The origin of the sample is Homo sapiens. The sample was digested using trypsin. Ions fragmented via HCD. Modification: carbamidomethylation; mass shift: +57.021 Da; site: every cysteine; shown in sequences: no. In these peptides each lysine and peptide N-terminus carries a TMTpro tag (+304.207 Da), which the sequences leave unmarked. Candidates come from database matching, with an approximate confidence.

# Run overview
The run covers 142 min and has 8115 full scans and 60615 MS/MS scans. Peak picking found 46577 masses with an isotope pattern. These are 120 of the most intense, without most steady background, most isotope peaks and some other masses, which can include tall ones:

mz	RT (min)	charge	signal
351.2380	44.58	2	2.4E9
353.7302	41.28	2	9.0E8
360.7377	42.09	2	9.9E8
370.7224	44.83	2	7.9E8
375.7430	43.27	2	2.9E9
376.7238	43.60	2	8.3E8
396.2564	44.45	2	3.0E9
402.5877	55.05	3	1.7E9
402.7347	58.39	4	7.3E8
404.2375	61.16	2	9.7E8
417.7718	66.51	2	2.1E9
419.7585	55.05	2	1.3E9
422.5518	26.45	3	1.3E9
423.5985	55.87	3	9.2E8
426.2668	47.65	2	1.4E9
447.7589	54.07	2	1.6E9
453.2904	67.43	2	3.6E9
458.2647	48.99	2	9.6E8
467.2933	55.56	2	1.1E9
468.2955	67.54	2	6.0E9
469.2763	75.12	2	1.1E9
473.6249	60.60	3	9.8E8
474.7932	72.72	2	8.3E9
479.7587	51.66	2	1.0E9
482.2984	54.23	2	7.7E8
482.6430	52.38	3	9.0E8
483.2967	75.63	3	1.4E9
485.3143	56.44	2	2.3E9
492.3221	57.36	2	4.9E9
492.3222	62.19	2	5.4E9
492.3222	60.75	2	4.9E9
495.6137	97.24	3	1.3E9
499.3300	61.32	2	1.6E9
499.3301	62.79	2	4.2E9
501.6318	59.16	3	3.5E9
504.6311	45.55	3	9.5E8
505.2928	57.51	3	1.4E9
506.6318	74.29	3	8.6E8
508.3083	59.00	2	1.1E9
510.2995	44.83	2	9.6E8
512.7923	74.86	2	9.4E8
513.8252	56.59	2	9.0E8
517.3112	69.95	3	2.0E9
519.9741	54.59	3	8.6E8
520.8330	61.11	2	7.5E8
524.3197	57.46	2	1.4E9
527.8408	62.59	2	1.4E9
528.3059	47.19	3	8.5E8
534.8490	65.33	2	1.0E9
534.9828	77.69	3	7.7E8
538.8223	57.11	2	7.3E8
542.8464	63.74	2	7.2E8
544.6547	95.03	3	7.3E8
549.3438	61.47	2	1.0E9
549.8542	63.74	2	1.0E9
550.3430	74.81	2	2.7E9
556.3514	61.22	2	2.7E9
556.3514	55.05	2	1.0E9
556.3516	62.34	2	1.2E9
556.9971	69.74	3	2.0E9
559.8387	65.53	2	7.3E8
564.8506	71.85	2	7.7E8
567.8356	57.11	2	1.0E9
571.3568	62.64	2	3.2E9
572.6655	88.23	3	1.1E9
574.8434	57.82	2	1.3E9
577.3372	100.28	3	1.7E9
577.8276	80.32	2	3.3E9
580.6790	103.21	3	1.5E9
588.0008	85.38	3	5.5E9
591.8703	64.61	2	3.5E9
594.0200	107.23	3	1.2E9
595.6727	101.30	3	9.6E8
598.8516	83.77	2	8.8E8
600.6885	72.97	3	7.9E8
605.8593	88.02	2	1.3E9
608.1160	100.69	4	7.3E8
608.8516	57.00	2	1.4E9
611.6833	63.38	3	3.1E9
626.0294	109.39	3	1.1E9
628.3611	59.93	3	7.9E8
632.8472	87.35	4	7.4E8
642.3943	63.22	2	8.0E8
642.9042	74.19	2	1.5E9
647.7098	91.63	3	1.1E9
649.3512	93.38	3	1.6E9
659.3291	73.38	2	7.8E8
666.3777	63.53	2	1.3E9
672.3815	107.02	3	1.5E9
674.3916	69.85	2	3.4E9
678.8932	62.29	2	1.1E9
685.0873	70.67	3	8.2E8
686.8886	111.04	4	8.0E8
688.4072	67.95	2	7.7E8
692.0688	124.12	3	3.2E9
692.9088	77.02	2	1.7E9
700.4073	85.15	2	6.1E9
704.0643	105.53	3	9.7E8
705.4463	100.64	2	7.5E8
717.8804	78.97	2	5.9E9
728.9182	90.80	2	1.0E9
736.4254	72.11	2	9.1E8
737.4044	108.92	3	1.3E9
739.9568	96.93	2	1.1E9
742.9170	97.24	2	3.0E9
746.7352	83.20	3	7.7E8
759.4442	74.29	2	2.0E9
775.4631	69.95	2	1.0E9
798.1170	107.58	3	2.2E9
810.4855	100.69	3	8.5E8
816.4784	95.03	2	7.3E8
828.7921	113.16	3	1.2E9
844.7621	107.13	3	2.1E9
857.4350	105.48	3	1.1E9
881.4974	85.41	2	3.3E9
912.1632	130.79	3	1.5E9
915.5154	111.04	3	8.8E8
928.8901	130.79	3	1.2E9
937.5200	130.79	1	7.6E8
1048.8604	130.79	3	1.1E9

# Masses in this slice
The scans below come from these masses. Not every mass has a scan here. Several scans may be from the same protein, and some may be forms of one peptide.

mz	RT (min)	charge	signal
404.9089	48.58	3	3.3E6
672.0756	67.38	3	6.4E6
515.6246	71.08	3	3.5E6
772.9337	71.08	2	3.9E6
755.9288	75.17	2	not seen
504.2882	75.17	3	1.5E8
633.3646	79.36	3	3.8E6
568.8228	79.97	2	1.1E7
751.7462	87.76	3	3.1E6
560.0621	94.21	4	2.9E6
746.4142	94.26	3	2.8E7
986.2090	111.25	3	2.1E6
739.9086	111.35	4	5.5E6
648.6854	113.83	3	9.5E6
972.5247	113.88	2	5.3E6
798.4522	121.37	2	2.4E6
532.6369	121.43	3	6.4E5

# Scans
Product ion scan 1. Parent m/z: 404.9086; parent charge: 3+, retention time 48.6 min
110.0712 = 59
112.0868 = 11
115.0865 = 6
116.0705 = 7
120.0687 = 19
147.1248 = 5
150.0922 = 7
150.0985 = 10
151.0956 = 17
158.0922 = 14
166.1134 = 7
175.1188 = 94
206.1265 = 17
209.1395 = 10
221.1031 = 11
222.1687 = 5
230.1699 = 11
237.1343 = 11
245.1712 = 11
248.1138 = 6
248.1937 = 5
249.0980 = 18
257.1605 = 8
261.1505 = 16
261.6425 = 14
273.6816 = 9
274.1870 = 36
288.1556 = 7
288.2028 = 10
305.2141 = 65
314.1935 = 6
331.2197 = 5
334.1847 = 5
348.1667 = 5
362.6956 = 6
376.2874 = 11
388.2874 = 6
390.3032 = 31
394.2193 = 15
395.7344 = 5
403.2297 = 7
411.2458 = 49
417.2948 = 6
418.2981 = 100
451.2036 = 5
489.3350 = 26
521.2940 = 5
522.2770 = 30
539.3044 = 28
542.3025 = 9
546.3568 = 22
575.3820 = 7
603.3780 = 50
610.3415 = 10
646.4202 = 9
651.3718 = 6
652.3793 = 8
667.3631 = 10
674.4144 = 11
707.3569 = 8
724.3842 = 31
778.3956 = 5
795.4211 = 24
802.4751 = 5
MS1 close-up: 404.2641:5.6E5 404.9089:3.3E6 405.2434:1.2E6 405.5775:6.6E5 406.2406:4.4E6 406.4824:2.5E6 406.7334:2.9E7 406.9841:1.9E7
Interpretation: LAGGAQHVR
P(correct): 99%
Protein: WW domain-containing transcription regulator protein 1 (WWTR1, Q9GZV5)
Annotated peaks: y1 +R = 175.1188 | y2 +V = 274.1870 | y3 +H = 411.2458 | y3++ = 206.1265 | y4 +Q = 539.3044 | y5 +A = 610.3415 | y6 +G = 667.3631 | y6++ = 334.1847 | y7 +G = 724.3842 | y7++ = 362.6956 | y8 +A = 795.4211 | b1 +L = 418.2981 | b2 +A = 489.3350 | b3 +G = 546.3568 | b4 +G = 603.3780 | b5 +A = 674.4144 | b6 +Q = 802.4751 | y1-NH3 = 158.0922 | y2-NH3 = 257.1605 | y3-NH3 = 394.2193 | y4-H2O = 521.2940 | y4-NH3 = 522.2770 | y4-NH3++ = 261.6425 | y7-NH3 = 707.3569 | y8-NH3 = 778.3956 | a1 = 390.3032 | a4 = 575.3820 | a5 = 646.4202 | internal HV-CO = 209.1395 | internal HV = 237.1343 | imm H = 110.0712 | imm R-NH3 = 112.0868 | cleaved tag = 305.2141

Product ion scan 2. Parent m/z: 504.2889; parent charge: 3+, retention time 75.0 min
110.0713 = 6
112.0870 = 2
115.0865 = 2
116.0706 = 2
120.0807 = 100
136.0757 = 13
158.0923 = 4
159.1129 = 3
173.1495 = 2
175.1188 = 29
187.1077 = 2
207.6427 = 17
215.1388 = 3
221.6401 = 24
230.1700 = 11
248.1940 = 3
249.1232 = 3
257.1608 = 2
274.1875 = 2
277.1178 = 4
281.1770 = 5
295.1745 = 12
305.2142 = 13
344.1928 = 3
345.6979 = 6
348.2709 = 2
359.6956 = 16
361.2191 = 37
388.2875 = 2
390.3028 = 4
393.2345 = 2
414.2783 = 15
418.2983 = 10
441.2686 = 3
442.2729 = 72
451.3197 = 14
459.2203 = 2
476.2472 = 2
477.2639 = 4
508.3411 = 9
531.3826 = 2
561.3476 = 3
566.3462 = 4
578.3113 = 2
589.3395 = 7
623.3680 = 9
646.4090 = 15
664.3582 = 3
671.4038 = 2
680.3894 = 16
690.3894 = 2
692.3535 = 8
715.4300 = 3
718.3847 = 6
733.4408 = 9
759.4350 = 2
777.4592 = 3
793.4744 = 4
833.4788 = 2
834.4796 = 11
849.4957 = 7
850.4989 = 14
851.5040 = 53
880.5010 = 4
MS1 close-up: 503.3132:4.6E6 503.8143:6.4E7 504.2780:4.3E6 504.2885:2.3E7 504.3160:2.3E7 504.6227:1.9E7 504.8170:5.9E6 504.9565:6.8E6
Interpretation: HFELGGDK
P(correct): 99%
Protein: Large ribosomal subunit protein eL42 (RPL36A, P83881) (or a close relative)
Annotated peaks: y1 +K = 451.3197 | y2 +D = 566.3462 | y3 +G = 623.3680 | y4 +G = 680.3894 | y5 +L = 793.4744 | b1 +H = 442.2729 | b1++ = 221.6401 | b2 +F = 589.3395 | b2++ = 295.1745 | b3 +E = 718.3847 | b3++ = 359.6956 | a1 = 414.2783 | a2 = 561.3476 | a3 = 690.3894 | internal FE-CO = 249.1232 | internal FE = 277.1178 | imm H = 110.0713 | imm F = 120.0807 | cleaved tag = 305.2142

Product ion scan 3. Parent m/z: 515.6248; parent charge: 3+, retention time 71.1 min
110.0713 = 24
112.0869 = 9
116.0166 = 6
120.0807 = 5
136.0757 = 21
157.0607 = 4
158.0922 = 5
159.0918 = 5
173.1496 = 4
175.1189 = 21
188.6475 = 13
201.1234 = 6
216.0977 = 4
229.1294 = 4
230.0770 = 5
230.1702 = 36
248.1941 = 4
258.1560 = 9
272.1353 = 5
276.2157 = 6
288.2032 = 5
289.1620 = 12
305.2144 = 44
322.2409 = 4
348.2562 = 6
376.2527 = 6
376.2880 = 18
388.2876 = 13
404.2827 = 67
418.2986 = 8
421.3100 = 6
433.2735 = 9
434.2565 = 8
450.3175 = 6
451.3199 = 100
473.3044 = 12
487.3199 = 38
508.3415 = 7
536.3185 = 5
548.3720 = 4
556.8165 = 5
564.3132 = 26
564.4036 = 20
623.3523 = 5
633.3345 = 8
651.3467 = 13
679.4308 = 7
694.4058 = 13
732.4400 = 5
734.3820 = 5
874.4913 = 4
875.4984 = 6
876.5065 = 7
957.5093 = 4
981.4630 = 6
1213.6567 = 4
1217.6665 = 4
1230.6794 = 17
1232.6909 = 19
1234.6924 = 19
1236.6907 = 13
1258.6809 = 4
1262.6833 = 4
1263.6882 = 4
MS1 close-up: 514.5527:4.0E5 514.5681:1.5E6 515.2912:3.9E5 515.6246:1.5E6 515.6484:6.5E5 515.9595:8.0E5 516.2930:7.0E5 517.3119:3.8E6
Interpretation: VCSTNDLK
P(correct): 99%
Protein: Poly [ADP-ribose] polymerase 1 (PARP1, P09874)
Annotated peaks: y1 +K = 451.3199 | y2 +L = 564.4036 | y3 +D = 679.4308 | b1 +V = 404.2827 | b2 +C = 564.3132 | b3 +S = 651.3467 | b6 +TND = 981.4630 | y5-H2O = 876.5065 | b3-H2O = 633.3345 | b4-H2O = 734.3820 | a1 = 376.2880 | a2 = 536.3185 | a3 = 623.3523 | cleaved tag = 305.2144

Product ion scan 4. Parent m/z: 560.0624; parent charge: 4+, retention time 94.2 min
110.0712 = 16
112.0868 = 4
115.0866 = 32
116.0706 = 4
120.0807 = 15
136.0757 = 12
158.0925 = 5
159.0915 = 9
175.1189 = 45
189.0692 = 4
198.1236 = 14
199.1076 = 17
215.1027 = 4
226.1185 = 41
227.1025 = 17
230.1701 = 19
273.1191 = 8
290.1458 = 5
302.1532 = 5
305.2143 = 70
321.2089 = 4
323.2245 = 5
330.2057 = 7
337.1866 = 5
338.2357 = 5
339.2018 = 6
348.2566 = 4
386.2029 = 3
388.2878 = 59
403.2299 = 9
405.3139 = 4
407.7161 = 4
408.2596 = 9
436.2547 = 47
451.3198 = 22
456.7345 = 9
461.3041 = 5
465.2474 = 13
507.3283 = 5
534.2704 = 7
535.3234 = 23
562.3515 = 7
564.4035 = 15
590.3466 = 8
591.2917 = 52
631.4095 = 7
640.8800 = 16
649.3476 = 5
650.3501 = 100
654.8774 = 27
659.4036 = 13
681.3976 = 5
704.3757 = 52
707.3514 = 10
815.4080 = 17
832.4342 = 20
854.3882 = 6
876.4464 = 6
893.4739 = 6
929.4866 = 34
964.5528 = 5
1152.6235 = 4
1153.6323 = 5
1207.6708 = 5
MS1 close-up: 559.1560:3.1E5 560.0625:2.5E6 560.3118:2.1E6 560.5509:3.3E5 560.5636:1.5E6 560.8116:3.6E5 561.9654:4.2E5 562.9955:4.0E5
Interpretation: MVDPEKPQLGMIDR
P(correct): 99%
Protein: Poly [ADP-ribose] polymerase 1 (PARP1, P09874)
Annotated peaks: y1 +R = 175.1189 | y2 +D = 290.1458 | y3 +I = 403.2299 | y4 +M = 534.2704 | y5 +G = 591.2917 | y6 +L = 704.3757 | y7 +Q = 832.4342 | y8 +P = 929.4866 | y8++ = 465.2474 | y9++ +K = 681.3976 | b1 +M = 436.2547 | b2 +V = 535.3234 | b3 +D = 650.3501 | b5 +PE = 876.4464 | b6++ +K = 654.8774 | y1-NH3 = 158.0925 | y2-NH3 = 273.1191 | y3-NH3 = 386.2029 | y7-NH3 = 815.4080 | y7-H2O++ = 407.7161 | y8-NH3++ = 456.7345 | a1 = 408.2596 | a2 = 507.3283 | internal GM = 189.0692 | internal PQ-CO = 198.1236 | internal PE-CO = 199.1076 | internal VD = 215.1027 | internal PQ = 226.1185 | internal PE = 227.1025 | internal LGM = 302.1532 | internal PQL = 339.2018 | internal EK = 562.3515 | internal PEK = 659.4036 | imm R-NH3 = 112.0868 | cleaved tag = 305.2143

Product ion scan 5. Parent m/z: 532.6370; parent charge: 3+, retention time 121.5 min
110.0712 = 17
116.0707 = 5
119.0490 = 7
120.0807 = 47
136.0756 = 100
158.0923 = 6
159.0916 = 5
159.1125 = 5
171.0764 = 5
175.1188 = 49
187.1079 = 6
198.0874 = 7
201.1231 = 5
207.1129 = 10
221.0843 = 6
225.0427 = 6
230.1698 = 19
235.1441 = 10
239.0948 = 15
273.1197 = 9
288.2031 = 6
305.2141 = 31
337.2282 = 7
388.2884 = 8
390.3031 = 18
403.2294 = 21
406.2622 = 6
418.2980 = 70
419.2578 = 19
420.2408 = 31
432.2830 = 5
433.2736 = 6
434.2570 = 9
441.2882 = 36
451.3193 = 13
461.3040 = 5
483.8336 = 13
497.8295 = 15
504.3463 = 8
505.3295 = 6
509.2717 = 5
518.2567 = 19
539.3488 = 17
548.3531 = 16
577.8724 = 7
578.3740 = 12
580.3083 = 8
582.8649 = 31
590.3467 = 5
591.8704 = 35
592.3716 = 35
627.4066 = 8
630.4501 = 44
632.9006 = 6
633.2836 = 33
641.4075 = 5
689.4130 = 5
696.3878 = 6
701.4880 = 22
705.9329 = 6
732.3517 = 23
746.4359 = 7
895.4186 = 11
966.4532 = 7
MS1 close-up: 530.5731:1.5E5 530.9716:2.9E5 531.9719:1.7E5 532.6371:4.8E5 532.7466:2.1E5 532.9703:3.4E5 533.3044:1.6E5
Interpretation: LIVAYVDDLDR
P(correct): 99%
Protein: Transcription elongation regulator 1 (TCERG1, O14776)
Annotated peaks: y1 +R = 175.1188 | y3 +LD = 403.2294 | y4 +D = 518.2567 | y5 +D = 633.2836 | y6 +V = 732.3517 | y7 +Y = 895.4186 | y8 +A = 966.4532 | b1 +L = 418.2980 | b3 +IV = 630.4501 | b4 +A = 701.4880 | y1-NH3 = 158.0923 | y2-NH3 = 273.1197 | a1 = 390.3031 | imm Y = 136.0756 | cleaved tag = 305.2141

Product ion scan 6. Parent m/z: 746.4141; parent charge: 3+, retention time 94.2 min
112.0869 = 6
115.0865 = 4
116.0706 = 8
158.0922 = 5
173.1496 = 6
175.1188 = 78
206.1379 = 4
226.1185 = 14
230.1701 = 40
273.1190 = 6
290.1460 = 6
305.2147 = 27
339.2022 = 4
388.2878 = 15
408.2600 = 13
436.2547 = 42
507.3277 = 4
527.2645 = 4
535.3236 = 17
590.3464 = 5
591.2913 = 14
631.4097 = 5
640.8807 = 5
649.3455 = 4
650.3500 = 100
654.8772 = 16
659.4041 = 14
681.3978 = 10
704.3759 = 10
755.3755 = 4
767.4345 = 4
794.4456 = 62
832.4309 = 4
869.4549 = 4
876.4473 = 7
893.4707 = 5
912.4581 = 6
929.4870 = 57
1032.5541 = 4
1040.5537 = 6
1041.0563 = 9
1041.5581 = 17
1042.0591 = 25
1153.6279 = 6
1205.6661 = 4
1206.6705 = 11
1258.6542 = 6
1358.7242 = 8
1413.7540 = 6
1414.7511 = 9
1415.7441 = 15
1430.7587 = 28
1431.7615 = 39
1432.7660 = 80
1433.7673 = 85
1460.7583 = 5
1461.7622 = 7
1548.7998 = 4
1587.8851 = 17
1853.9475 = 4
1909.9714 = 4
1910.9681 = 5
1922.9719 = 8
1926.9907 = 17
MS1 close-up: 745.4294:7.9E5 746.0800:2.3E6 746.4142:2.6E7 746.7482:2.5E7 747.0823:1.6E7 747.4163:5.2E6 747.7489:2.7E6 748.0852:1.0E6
The same neutral mass as scan 4, in a different charge state and at about the same time. The peaks in common include that scan's b6++, y1, y2, y5, y6, y7, y8 and y9++.
Interpretation: MVDPEKPQLGMIDR
P(correct): 99%
Protein: Poly [ADP-ribose] polymerase 1 (PARP1, P09874)
Annotated peaks: y1 +R = 175.1188 | y2 +D = 290.1460 | y5 +GMI = 591.2913 | y6 +L = 704.3759 | y7 +Q = 832.4309 | y8 +P = 929.4870 | y9++ +K = 681.3978 | y11 +PE = 1587.8851 | y11++ = 794.4456 | b1 +M = 436.2547 | b2 +V = 535.3236 | b3 +D = 650.3500 | b5 +PE = 876.4473 | b6++ +K = 654.8772 | b8++ +PQ = 767.4345 | y1-NH3 = 158.0922 | y2-NH3 = 273.1190 | y8-NH3 = 912.4581 | a1 = 408.2600 | a2 = 507.3277 | internal PQ = 226.1185 | internal PQL = 339.2022 | internal PQLGM = 527.2645 | internal PEK = 659.4041 | imm R-NH3 = 112.0869 | cleaved tag = 305.2147

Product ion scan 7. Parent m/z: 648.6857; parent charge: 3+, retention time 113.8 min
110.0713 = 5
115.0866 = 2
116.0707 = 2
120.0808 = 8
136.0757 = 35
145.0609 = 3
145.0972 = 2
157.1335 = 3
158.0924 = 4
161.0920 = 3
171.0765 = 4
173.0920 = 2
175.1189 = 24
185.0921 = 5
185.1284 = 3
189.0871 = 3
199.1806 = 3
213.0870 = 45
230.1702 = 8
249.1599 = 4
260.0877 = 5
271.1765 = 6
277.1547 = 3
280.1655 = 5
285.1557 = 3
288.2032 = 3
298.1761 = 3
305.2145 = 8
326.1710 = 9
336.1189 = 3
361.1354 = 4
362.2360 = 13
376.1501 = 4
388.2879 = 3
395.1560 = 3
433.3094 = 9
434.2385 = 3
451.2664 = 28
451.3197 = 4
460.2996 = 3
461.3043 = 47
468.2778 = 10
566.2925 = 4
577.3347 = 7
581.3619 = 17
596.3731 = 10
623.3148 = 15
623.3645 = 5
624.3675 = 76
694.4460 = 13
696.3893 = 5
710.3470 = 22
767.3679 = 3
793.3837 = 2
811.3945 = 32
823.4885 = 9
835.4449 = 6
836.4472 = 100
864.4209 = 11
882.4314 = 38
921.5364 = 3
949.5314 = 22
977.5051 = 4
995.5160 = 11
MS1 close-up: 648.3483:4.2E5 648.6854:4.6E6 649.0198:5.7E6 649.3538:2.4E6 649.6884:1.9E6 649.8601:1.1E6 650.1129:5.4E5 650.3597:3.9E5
Interpretation: GVYPDLLATSGDYLR
P(correct): 99%
Protein: DDB1- and CUL4-associated factor 7 (DCAF7, P61962)
Annotated peaks: y1 +R = 175.1189 | y2 +L = 288.2032 | y3 +Y = 451.2664 | y4 +D = 566.2925 | y5 +G = 623.3148 | y6 +S = 710.3470 | y7 +T = 811.3945 | y8 +A = 882.4314 | y9 +L = 995.5160 | b1 +G = 362.2360 | b2 +V = 461.3043 | b3 +Y = 624.3675 | b5 +PD = 836.4472 | b6 +L = 949.5314 | y1-NH3 = 158.0924 | y2-NH3 = 271.1765 | y3-NH3 = 434.2385 | y7-H2O = 793.3837 | y8-H2O = 864.4209 | y9-H2O = 977.5051 | a2 = 433.3094 | a3 = 596.3731 | a6 = 921.5364 | internal SG = 145.0609 | internal AT-CO = 145.0972 | internal LA-CO = 157.1335 | internal TS-CO = 161.0920 | internal TS-H2O = 171.0765 | internal AT = 173.0920 | internal PD-CO = 185.0921 | internal LA = 185.1284 | internal TS = 189.0871 | internal PD = 213.0870 | internal YL-CO = 249.1599 | internal SGD = 260.0877 | internal YL = 277.1547 | internal PDL = 326.1710 | internal GDY = 336.1189 | internal TSGD = 361.1354 | internal YPD = 376.1501 | imm Y = 136.0757 | cleaved tag = 305.2145

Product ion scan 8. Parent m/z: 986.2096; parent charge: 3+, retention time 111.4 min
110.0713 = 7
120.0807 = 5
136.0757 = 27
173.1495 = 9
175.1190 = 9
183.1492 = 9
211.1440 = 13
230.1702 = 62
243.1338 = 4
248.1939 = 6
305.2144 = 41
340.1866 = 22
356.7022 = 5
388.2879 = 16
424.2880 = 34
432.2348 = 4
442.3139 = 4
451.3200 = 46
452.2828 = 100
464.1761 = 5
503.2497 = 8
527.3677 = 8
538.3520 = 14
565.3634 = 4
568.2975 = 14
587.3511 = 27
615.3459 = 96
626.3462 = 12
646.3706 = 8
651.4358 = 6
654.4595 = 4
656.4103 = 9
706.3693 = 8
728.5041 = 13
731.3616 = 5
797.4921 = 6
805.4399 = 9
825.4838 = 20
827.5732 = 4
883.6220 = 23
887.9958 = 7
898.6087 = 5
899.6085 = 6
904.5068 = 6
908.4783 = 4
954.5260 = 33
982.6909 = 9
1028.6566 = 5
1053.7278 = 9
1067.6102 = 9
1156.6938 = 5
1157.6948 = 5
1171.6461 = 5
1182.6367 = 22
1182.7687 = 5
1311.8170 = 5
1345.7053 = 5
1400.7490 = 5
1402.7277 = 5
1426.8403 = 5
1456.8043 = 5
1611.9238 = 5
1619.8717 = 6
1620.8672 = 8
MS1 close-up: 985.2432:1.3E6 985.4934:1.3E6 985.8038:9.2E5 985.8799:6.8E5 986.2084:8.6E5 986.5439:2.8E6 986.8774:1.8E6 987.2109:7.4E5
Interpretation: FYPLEIDYGQDEEAVKK
P(correct): 99%
Protein: Poly [ADP-ribose] polymerase 1 (PARP1, P09874)
Annotated peaks: y1 +K = 451.3200 | y2 +K = 883.6220 | y2++ = 442.3139 | y3 +V = 982.6909 | y4 +A = 1053.7278 | y4++ = 527.3677 | y5 +E = 1182.7687 | y6 +E = 1311.8170 | y6++ = 656.4103 | y7 +D = 1426.8403 | y9 +GQ = 1611.9238 | y10++ +Y = 887.9958 | y15++ = 1171.6461 | b1 +F = 452.2828 | b2 +Y = 615.3459 | b4 +PL = 825.4838 | b5 +E = 954.5260 | b6 +I = 1067.6102 | b7 +D = 1182.6367 | b8 +Y = 1345.7053 | b9 +G = 1402.7277 | a1 = 424.2880 | a2 = 587.3511 | a4 = 797.4921 | internal PL-CO = 183.1492 | internal PL = 211.1440 | internal LE = 243.1338 | internal PLE = 340.1866 | internal DYGQ = 464.1761 | internal YPLE = 503.2497 | internal PLEID = 568.2975 | internal PLEIDY = 731.3616 | imm F = 120.0807 | imm Y = 136.0757 | cleaved tag = 305.2144

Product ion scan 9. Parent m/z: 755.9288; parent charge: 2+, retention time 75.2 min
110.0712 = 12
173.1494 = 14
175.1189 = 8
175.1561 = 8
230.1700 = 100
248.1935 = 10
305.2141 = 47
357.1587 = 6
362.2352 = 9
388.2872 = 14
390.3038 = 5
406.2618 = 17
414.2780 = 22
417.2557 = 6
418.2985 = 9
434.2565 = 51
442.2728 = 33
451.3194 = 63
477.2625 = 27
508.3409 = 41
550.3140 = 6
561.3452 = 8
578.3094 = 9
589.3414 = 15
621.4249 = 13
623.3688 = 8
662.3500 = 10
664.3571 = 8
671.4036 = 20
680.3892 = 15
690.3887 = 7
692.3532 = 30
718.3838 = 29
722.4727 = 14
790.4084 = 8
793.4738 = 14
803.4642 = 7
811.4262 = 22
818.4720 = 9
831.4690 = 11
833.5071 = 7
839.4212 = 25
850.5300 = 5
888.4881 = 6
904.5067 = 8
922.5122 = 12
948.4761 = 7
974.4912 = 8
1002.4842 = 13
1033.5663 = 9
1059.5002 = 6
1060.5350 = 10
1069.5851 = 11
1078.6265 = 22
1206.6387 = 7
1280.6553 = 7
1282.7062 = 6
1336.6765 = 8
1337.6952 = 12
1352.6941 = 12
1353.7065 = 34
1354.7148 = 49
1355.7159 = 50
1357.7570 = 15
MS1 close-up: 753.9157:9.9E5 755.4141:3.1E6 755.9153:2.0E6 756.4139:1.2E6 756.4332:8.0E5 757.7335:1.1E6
Same neutral mass as scan 2, in a different charge state and at about the same time. The peaks in common include scan 2's b1, b2, b3, y1, y3, y4 and y5.
Interpretation: HFELGGDK
P(correct): 99%
Protein: Large ribosomal subunit protein eL42 (RPL36A, P83881) (or a close relative)
Annotated peaks: y1 +K = 451.3194 | y3 +GD = 623.3688 | y4 +G = 680.3892 | y5 +L = 793.4738 | y6 +E = 922.5122 | y7 +F = 1069.5851 | b1 +H = 442.2728 | b2 +F = 589.3414 | b3 +E = 718.3838 | b4 +L = 831.4690 | b5 +G = 888.4881 | b7 +GD = 1060.5350 | y6-H2O = 904.5067 | a1 = 414.2780 | a2 = 561.3452 | a3 = 690.3887 | imm H = 110.0712 | cleaved tag = 305.2141
Apparently also in the isolation window: GDTNFYGK (2+, m/z 755.41): b2 = 477.2625 | y2 = 508.3409 | b3 = 578.3094 | y3 = 671.4036 | b4 = 692.3532 | y4 = 818.4720 | b5 = 839.4212 | b6 = 1002.4842 | y6 = 1033.5663 | b7 = 1059.5002

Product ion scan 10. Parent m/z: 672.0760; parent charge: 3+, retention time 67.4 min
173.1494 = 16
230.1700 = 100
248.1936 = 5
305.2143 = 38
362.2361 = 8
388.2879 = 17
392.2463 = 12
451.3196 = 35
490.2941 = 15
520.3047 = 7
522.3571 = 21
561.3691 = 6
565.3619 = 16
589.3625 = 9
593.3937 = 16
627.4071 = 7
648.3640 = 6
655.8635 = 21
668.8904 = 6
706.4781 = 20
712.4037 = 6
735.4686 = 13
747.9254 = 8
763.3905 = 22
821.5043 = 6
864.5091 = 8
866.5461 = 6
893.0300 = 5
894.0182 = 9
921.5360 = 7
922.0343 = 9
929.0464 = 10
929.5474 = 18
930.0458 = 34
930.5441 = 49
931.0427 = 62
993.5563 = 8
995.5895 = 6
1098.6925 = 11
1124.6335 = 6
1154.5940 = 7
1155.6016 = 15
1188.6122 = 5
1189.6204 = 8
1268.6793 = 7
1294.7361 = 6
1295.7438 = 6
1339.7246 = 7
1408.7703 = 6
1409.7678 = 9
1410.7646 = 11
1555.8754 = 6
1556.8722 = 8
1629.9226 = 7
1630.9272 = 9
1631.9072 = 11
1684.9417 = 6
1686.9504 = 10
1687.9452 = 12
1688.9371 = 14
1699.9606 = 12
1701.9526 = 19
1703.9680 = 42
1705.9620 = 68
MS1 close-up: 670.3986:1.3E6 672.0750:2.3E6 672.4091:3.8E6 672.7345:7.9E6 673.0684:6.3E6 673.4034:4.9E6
Interpretation: GQVKEEGINK
P(correct): 90%
Protein: Poly [ADP-ribose] polymerase 1 (PARP1, P09874)
Annotated peaks: y1 +K = 451.3196 | y2 +N = 565.3619 | y4 +GI = 735.4686 | y5 +E = 864.5091 | y6 +E = 993.5563 | b1 +G = 362.2361 | b2 +Q = 490.2941 | b3 +V = 589.3625 | b7++ = 668.8904 | a3 = 561.3691 | cleaved tag = 305.2143

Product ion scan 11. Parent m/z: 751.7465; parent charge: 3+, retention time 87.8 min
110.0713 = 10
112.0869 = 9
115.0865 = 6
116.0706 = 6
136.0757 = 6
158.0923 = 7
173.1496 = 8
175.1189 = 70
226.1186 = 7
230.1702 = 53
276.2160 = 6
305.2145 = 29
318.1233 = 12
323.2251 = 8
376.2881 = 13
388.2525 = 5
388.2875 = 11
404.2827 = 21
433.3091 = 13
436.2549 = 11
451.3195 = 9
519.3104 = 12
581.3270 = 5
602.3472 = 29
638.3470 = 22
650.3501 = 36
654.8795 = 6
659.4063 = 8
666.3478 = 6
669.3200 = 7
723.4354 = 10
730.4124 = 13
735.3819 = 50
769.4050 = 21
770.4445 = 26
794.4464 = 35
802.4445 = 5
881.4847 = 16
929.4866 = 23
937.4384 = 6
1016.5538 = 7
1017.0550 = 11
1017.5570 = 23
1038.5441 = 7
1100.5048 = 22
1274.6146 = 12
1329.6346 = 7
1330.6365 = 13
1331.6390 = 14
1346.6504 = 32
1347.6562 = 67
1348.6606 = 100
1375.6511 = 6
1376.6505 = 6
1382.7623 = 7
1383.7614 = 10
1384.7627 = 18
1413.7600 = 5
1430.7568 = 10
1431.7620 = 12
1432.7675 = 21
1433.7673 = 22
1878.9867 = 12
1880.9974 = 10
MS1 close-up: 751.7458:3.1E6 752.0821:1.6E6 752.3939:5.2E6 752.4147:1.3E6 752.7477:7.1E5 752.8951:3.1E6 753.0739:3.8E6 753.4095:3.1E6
Compared with scan 4, this peptide measures about 16.00 Da heavier. Shared peaks include scan 4's b1, b3, b6++ and y1.
Interpretation: MVDPEKPQLGM[Oxidation]IDR
P(correct): 85%
Alternatives: none of these [15%]
Protein: Poly [ADP-ribose] polymerase 1 (PARP1, P09874)
Annotated peaks: y1 +R = 175.1189 | y11++ = 802.4445 | b1 +M = 436.2549 | b3 +VD = 650.3501 | b6++ +PEK = 654.8795 | y1-NH3 = 158.0923 | y8-CH4SO = 881.4847 | y11-CH4SO++ = 770.4445 | precursor-CH4SO+++ = 730.4124 | imm R-NH3 = 112.0869 | cleaved tag = 305.2145
Apparently also in the isolation window: VYSDLSSICR (2+, m/z 752.39): y6 = 735.3819 | b4 = 769.4050 | y8 = 937.4384 | y9 = 1100.5048

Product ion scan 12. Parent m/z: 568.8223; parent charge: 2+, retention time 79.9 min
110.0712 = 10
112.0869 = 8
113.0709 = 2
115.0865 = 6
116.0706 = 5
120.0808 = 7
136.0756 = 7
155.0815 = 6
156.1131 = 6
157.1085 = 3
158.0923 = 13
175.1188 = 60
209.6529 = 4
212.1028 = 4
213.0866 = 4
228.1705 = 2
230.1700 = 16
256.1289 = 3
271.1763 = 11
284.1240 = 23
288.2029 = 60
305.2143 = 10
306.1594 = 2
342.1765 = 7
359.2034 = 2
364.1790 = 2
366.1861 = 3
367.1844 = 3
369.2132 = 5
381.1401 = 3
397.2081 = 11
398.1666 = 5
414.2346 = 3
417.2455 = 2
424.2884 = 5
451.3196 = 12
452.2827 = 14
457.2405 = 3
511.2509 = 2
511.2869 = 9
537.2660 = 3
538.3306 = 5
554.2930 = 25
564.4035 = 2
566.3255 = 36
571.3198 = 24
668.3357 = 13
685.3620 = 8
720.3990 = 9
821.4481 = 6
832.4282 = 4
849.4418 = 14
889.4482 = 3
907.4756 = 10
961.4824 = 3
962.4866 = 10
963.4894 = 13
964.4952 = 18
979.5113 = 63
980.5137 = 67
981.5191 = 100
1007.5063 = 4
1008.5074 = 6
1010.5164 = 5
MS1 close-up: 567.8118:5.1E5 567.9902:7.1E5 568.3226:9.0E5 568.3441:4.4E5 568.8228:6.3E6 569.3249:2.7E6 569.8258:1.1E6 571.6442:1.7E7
Interpretation: FNPGELR
P(correct): 99%
Protein: Transcription elongation regulator 1 (TCERG1, O14776)
Annotated peaks: y1 +R = 175.1188 | y2 +L = 288.2029 | y3 +E = 417.2455 | y5 +PG = 571.3198 | y6 +N = 685.3620 | b1 +F = 452.2827 | b2 +N = 566.3255 | b4 +PG = 720.3990 | b5 +E = 849.4418 | y1-H2O = 157.1085 | y1-NH3 = 158.0923 | y2-NH3 = 271.1763 | y4-NH3 = 457.2405 | y5-NH3 = 554.2930 | y6-NH3 = 668.3357 | a1 = 424.2884 | a2 = 538.3306 | a5 = 821.4481 | internal PGE = 284.1240 | internal PGEL = 397.2081 | internal NPGE = 398.1666 | imm R-NH3 = 112.0869 | imm F = 120.0808 | cleaved tag = 305.2143

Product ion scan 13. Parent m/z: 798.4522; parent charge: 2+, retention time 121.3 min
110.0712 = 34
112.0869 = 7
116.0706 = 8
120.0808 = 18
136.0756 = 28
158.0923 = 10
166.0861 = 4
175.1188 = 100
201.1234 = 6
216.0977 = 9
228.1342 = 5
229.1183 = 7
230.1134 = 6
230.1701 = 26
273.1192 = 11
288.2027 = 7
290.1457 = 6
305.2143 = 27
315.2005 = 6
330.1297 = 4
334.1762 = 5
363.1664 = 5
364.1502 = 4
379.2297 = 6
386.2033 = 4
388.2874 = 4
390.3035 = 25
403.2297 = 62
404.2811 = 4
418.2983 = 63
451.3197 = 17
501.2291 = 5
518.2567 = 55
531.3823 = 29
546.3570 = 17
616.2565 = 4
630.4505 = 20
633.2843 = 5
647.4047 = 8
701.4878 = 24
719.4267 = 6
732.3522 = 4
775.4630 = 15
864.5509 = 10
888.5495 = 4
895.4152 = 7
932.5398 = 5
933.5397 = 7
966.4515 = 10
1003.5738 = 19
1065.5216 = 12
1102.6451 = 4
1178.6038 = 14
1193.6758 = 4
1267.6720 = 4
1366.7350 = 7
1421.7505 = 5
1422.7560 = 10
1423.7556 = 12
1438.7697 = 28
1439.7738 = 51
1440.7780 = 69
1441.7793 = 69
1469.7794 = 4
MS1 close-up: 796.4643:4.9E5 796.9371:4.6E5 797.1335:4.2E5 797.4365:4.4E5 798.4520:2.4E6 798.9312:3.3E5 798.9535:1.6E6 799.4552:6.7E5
Same neutral mass as scan 5, at another charge and at about the same time. Recurring here: scan 5's b4, y1, y3, y4, y5, y6, y7 and y8.
Interpretation: LIVAYVDDLDR
P(correct): 99%
Protein: Transcription elongation regulator 1 (TCERG1, O14776)
Annotated peaks: y1 +R = 175.1188 | y2 +D = 290.1457 | y3 +L = 403.2297 | y4 +D = 518.2567 | y5 +D = 633.2843 | y6 +V = 732.3522 | y7 +Y = 895.4152 | y8 +A = 966.4515 | y9 +V = 1065.5216 | y10 +I = 1178.6038 | b1 +L = 418.2983 | b2 +I = 531.3823 | b3 +V = 630.4505 | b4 +A = 701.4878 | b5 +Y = 864.5509 | b8 +VDD = 1193.6758 | y1-NH3 = 158.0923 | y2-NH3 = 273.1192 | y3-NH3 = 386.2033 | y4-NH3 = 501.2291 | y5-NH3 = 616.2565 | a1 = 390.3035 | internal DL-CO = 201.1234 | internal DL = 229.1183 | internal VDD = 330.1297 | internal VAY = 334.1762 | imm R-NH3 = 112.0869 | imm Y = 136.0756 | cleaved tag = 305.2143

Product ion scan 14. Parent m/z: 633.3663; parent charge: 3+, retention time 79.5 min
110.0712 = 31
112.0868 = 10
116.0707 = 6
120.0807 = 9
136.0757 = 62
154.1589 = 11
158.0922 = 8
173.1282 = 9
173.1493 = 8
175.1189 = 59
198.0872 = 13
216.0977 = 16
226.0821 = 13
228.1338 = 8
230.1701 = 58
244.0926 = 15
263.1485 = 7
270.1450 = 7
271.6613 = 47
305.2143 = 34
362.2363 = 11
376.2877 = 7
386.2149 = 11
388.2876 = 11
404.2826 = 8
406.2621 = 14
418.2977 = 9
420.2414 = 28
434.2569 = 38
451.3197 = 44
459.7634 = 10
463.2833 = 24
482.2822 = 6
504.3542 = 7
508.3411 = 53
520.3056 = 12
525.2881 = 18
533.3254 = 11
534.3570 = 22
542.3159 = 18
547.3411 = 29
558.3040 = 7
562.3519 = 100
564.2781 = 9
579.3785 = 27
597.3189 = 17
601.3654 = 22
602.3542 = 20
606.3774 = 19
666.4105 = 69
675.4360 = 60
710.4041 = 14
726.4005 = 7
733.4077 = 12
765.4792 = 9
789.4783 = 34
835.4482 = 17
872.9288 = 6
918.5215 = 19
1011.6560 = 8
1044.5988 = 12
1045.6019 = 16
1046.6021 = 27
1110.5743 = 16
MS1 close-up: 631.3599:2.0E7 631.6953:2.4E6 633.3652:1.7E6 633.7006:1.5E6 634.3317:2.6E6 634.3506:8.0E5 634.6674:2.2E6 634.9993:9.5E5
Interpretation: TGVLNENTVSAGK
P(correct): 99%
Protein: EH domain-binding protein 1 (EHBP1, Q8NDI1)
Annotated peaks: y1 +K = 451.3197 | y2 +G = 508.3411 | y3 +A = 579.3785 | y4 +S = 666.4105 | y5 +V = 765.4792 | b1 +T = 406.2621 | b2 +G = 463.2833 | b3 +V = 562.3519 | b4 +L = 675.4360 | b5 +N = 789.4783 | b6 +E = 918.5215 | a3 = 534.3570 | internal SAG-H2O = 198.0872 | internal SAG = 216.0977 | cleaved tag = 305.2143

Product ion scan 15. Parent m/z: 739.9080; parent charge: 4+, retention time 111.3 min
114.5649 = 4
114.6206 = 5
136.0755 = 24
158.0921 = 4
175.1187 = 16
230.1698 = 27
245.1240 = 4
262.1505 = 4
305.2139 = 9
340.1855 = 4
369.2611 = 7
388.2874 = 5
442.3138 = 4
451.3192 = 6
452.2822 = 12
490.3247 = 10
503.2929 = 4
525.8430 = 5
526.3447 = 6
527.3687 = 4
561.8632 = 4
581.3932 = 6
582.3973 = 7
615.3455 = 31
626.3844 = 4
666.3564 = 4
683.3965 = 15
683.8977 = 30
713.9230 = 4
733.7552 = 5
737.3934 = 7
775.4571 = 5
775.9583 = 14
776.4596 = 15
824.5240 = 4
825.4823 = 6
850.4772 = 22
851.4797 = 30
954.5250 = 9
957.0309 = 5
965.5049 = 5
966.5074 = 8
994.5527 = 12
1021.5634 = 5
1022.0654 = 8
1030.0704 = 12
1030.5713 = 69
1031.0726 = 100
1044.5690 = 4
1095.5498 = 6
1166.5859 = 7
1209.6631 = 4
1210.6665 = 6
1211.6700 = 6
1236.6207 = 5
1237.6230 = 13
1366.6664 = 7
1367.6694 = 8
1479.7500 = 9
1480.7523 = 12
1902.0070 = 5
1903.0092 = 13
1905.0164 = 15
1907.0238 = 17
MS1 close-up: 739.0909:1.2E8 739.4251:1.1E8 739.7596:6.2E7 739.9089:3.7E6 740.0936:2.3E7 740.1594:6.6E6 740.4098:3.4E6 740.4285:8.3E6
The same neutral mass as scan 8, at another charge and at about the same time. Recurring here: scan 8's b1, b2, b4, b5, y1, y2++ and y4++.
Interpretation: FYPLEIDYGQDEEAVKK
P(correct): 90%
Protein: Poly [ADP-ribose] polymerase 1 (PARP1, P09874)
Annotated peaks: y1 +K = 451.3192 | y2++ +K = 442.3138 | y4++ +AV = 527.3687 | y7++ +DEE = 713.9230 | b1 +F = 452.2822 | b2 +Y = 615.3455 | b4 +PL = 825.4823 | b5 +E = 954.5250 | imm Y = 136.0755 | cleaved tag = 305.2139
Apparently also in the isolation window: KLEAAEDIAYQLSR (3+, m/z 739.09): y1 = 175.1187 | y2 = 262.1505 | y4 = 503.2929 | y5 = 666.3564 | y6 = 737.3934 | y7 = 850.4772 | y8 = 965.5049 | y11 = 1236.6207

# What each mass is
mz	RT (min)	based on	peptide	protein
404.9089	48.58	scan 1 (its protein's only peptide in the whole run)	LAGGAQHVR	WWTR1 (rests on one peptide)
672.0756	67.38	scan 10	GQVKEEGINK	PARP1
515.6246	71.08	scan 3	VCSTNDLK	PARP1
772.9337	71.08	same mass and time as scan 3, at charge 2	VCSTNDLK	PARP1
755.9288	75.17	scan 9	HFELGGDK	RPL36A (or a close relative)
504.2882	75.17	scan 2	HFELGGDK	RPL36A (or a close relative)
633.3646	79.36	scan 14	TGVLNENTVSAGK	EHBP1
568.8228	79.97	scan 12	FNPGELR	TCERG1
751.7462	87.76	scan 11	MVDPEKPQLGM[Oxidation]IDR	PARP1
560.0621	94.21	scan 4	MVDPEKPQLGMIDR	PARP1
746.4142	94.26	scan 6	MVDPEKPQLGMIDR	PARP1
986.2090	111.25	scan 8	FYPLEIDYGQDEEAVKK	PARP1
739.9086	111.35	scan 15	FYPLEIDYGQDEEAVKK	PARP1
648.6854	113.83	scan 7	GVYPDLLATSGDYLR	DCAF7
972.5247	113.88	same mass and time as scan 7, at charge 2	GVYPDLLATSGDYLR	DCAF7
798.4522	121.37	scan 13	LIVAYVDDLDR	TCERG1
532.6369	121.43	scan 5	LIVAYVDDLDR	TCERG1

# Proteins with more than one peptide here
- Scans 3, 4, 6, 8, 10, 11 and 15: 4 peptides of Poly [ADP-ribose] polymerase 1 (PARP1, P09874). These scans cover residues 143-156, 255-262, 509-518 and 638-654 of its 1014 residues.
- Scans 5, 12 and 13: 2 peptides of Transcription elongation regulator 1 (TCERG1, O14776). These scans cover residues 14-20 and 1070-1080 of its 1098 residues.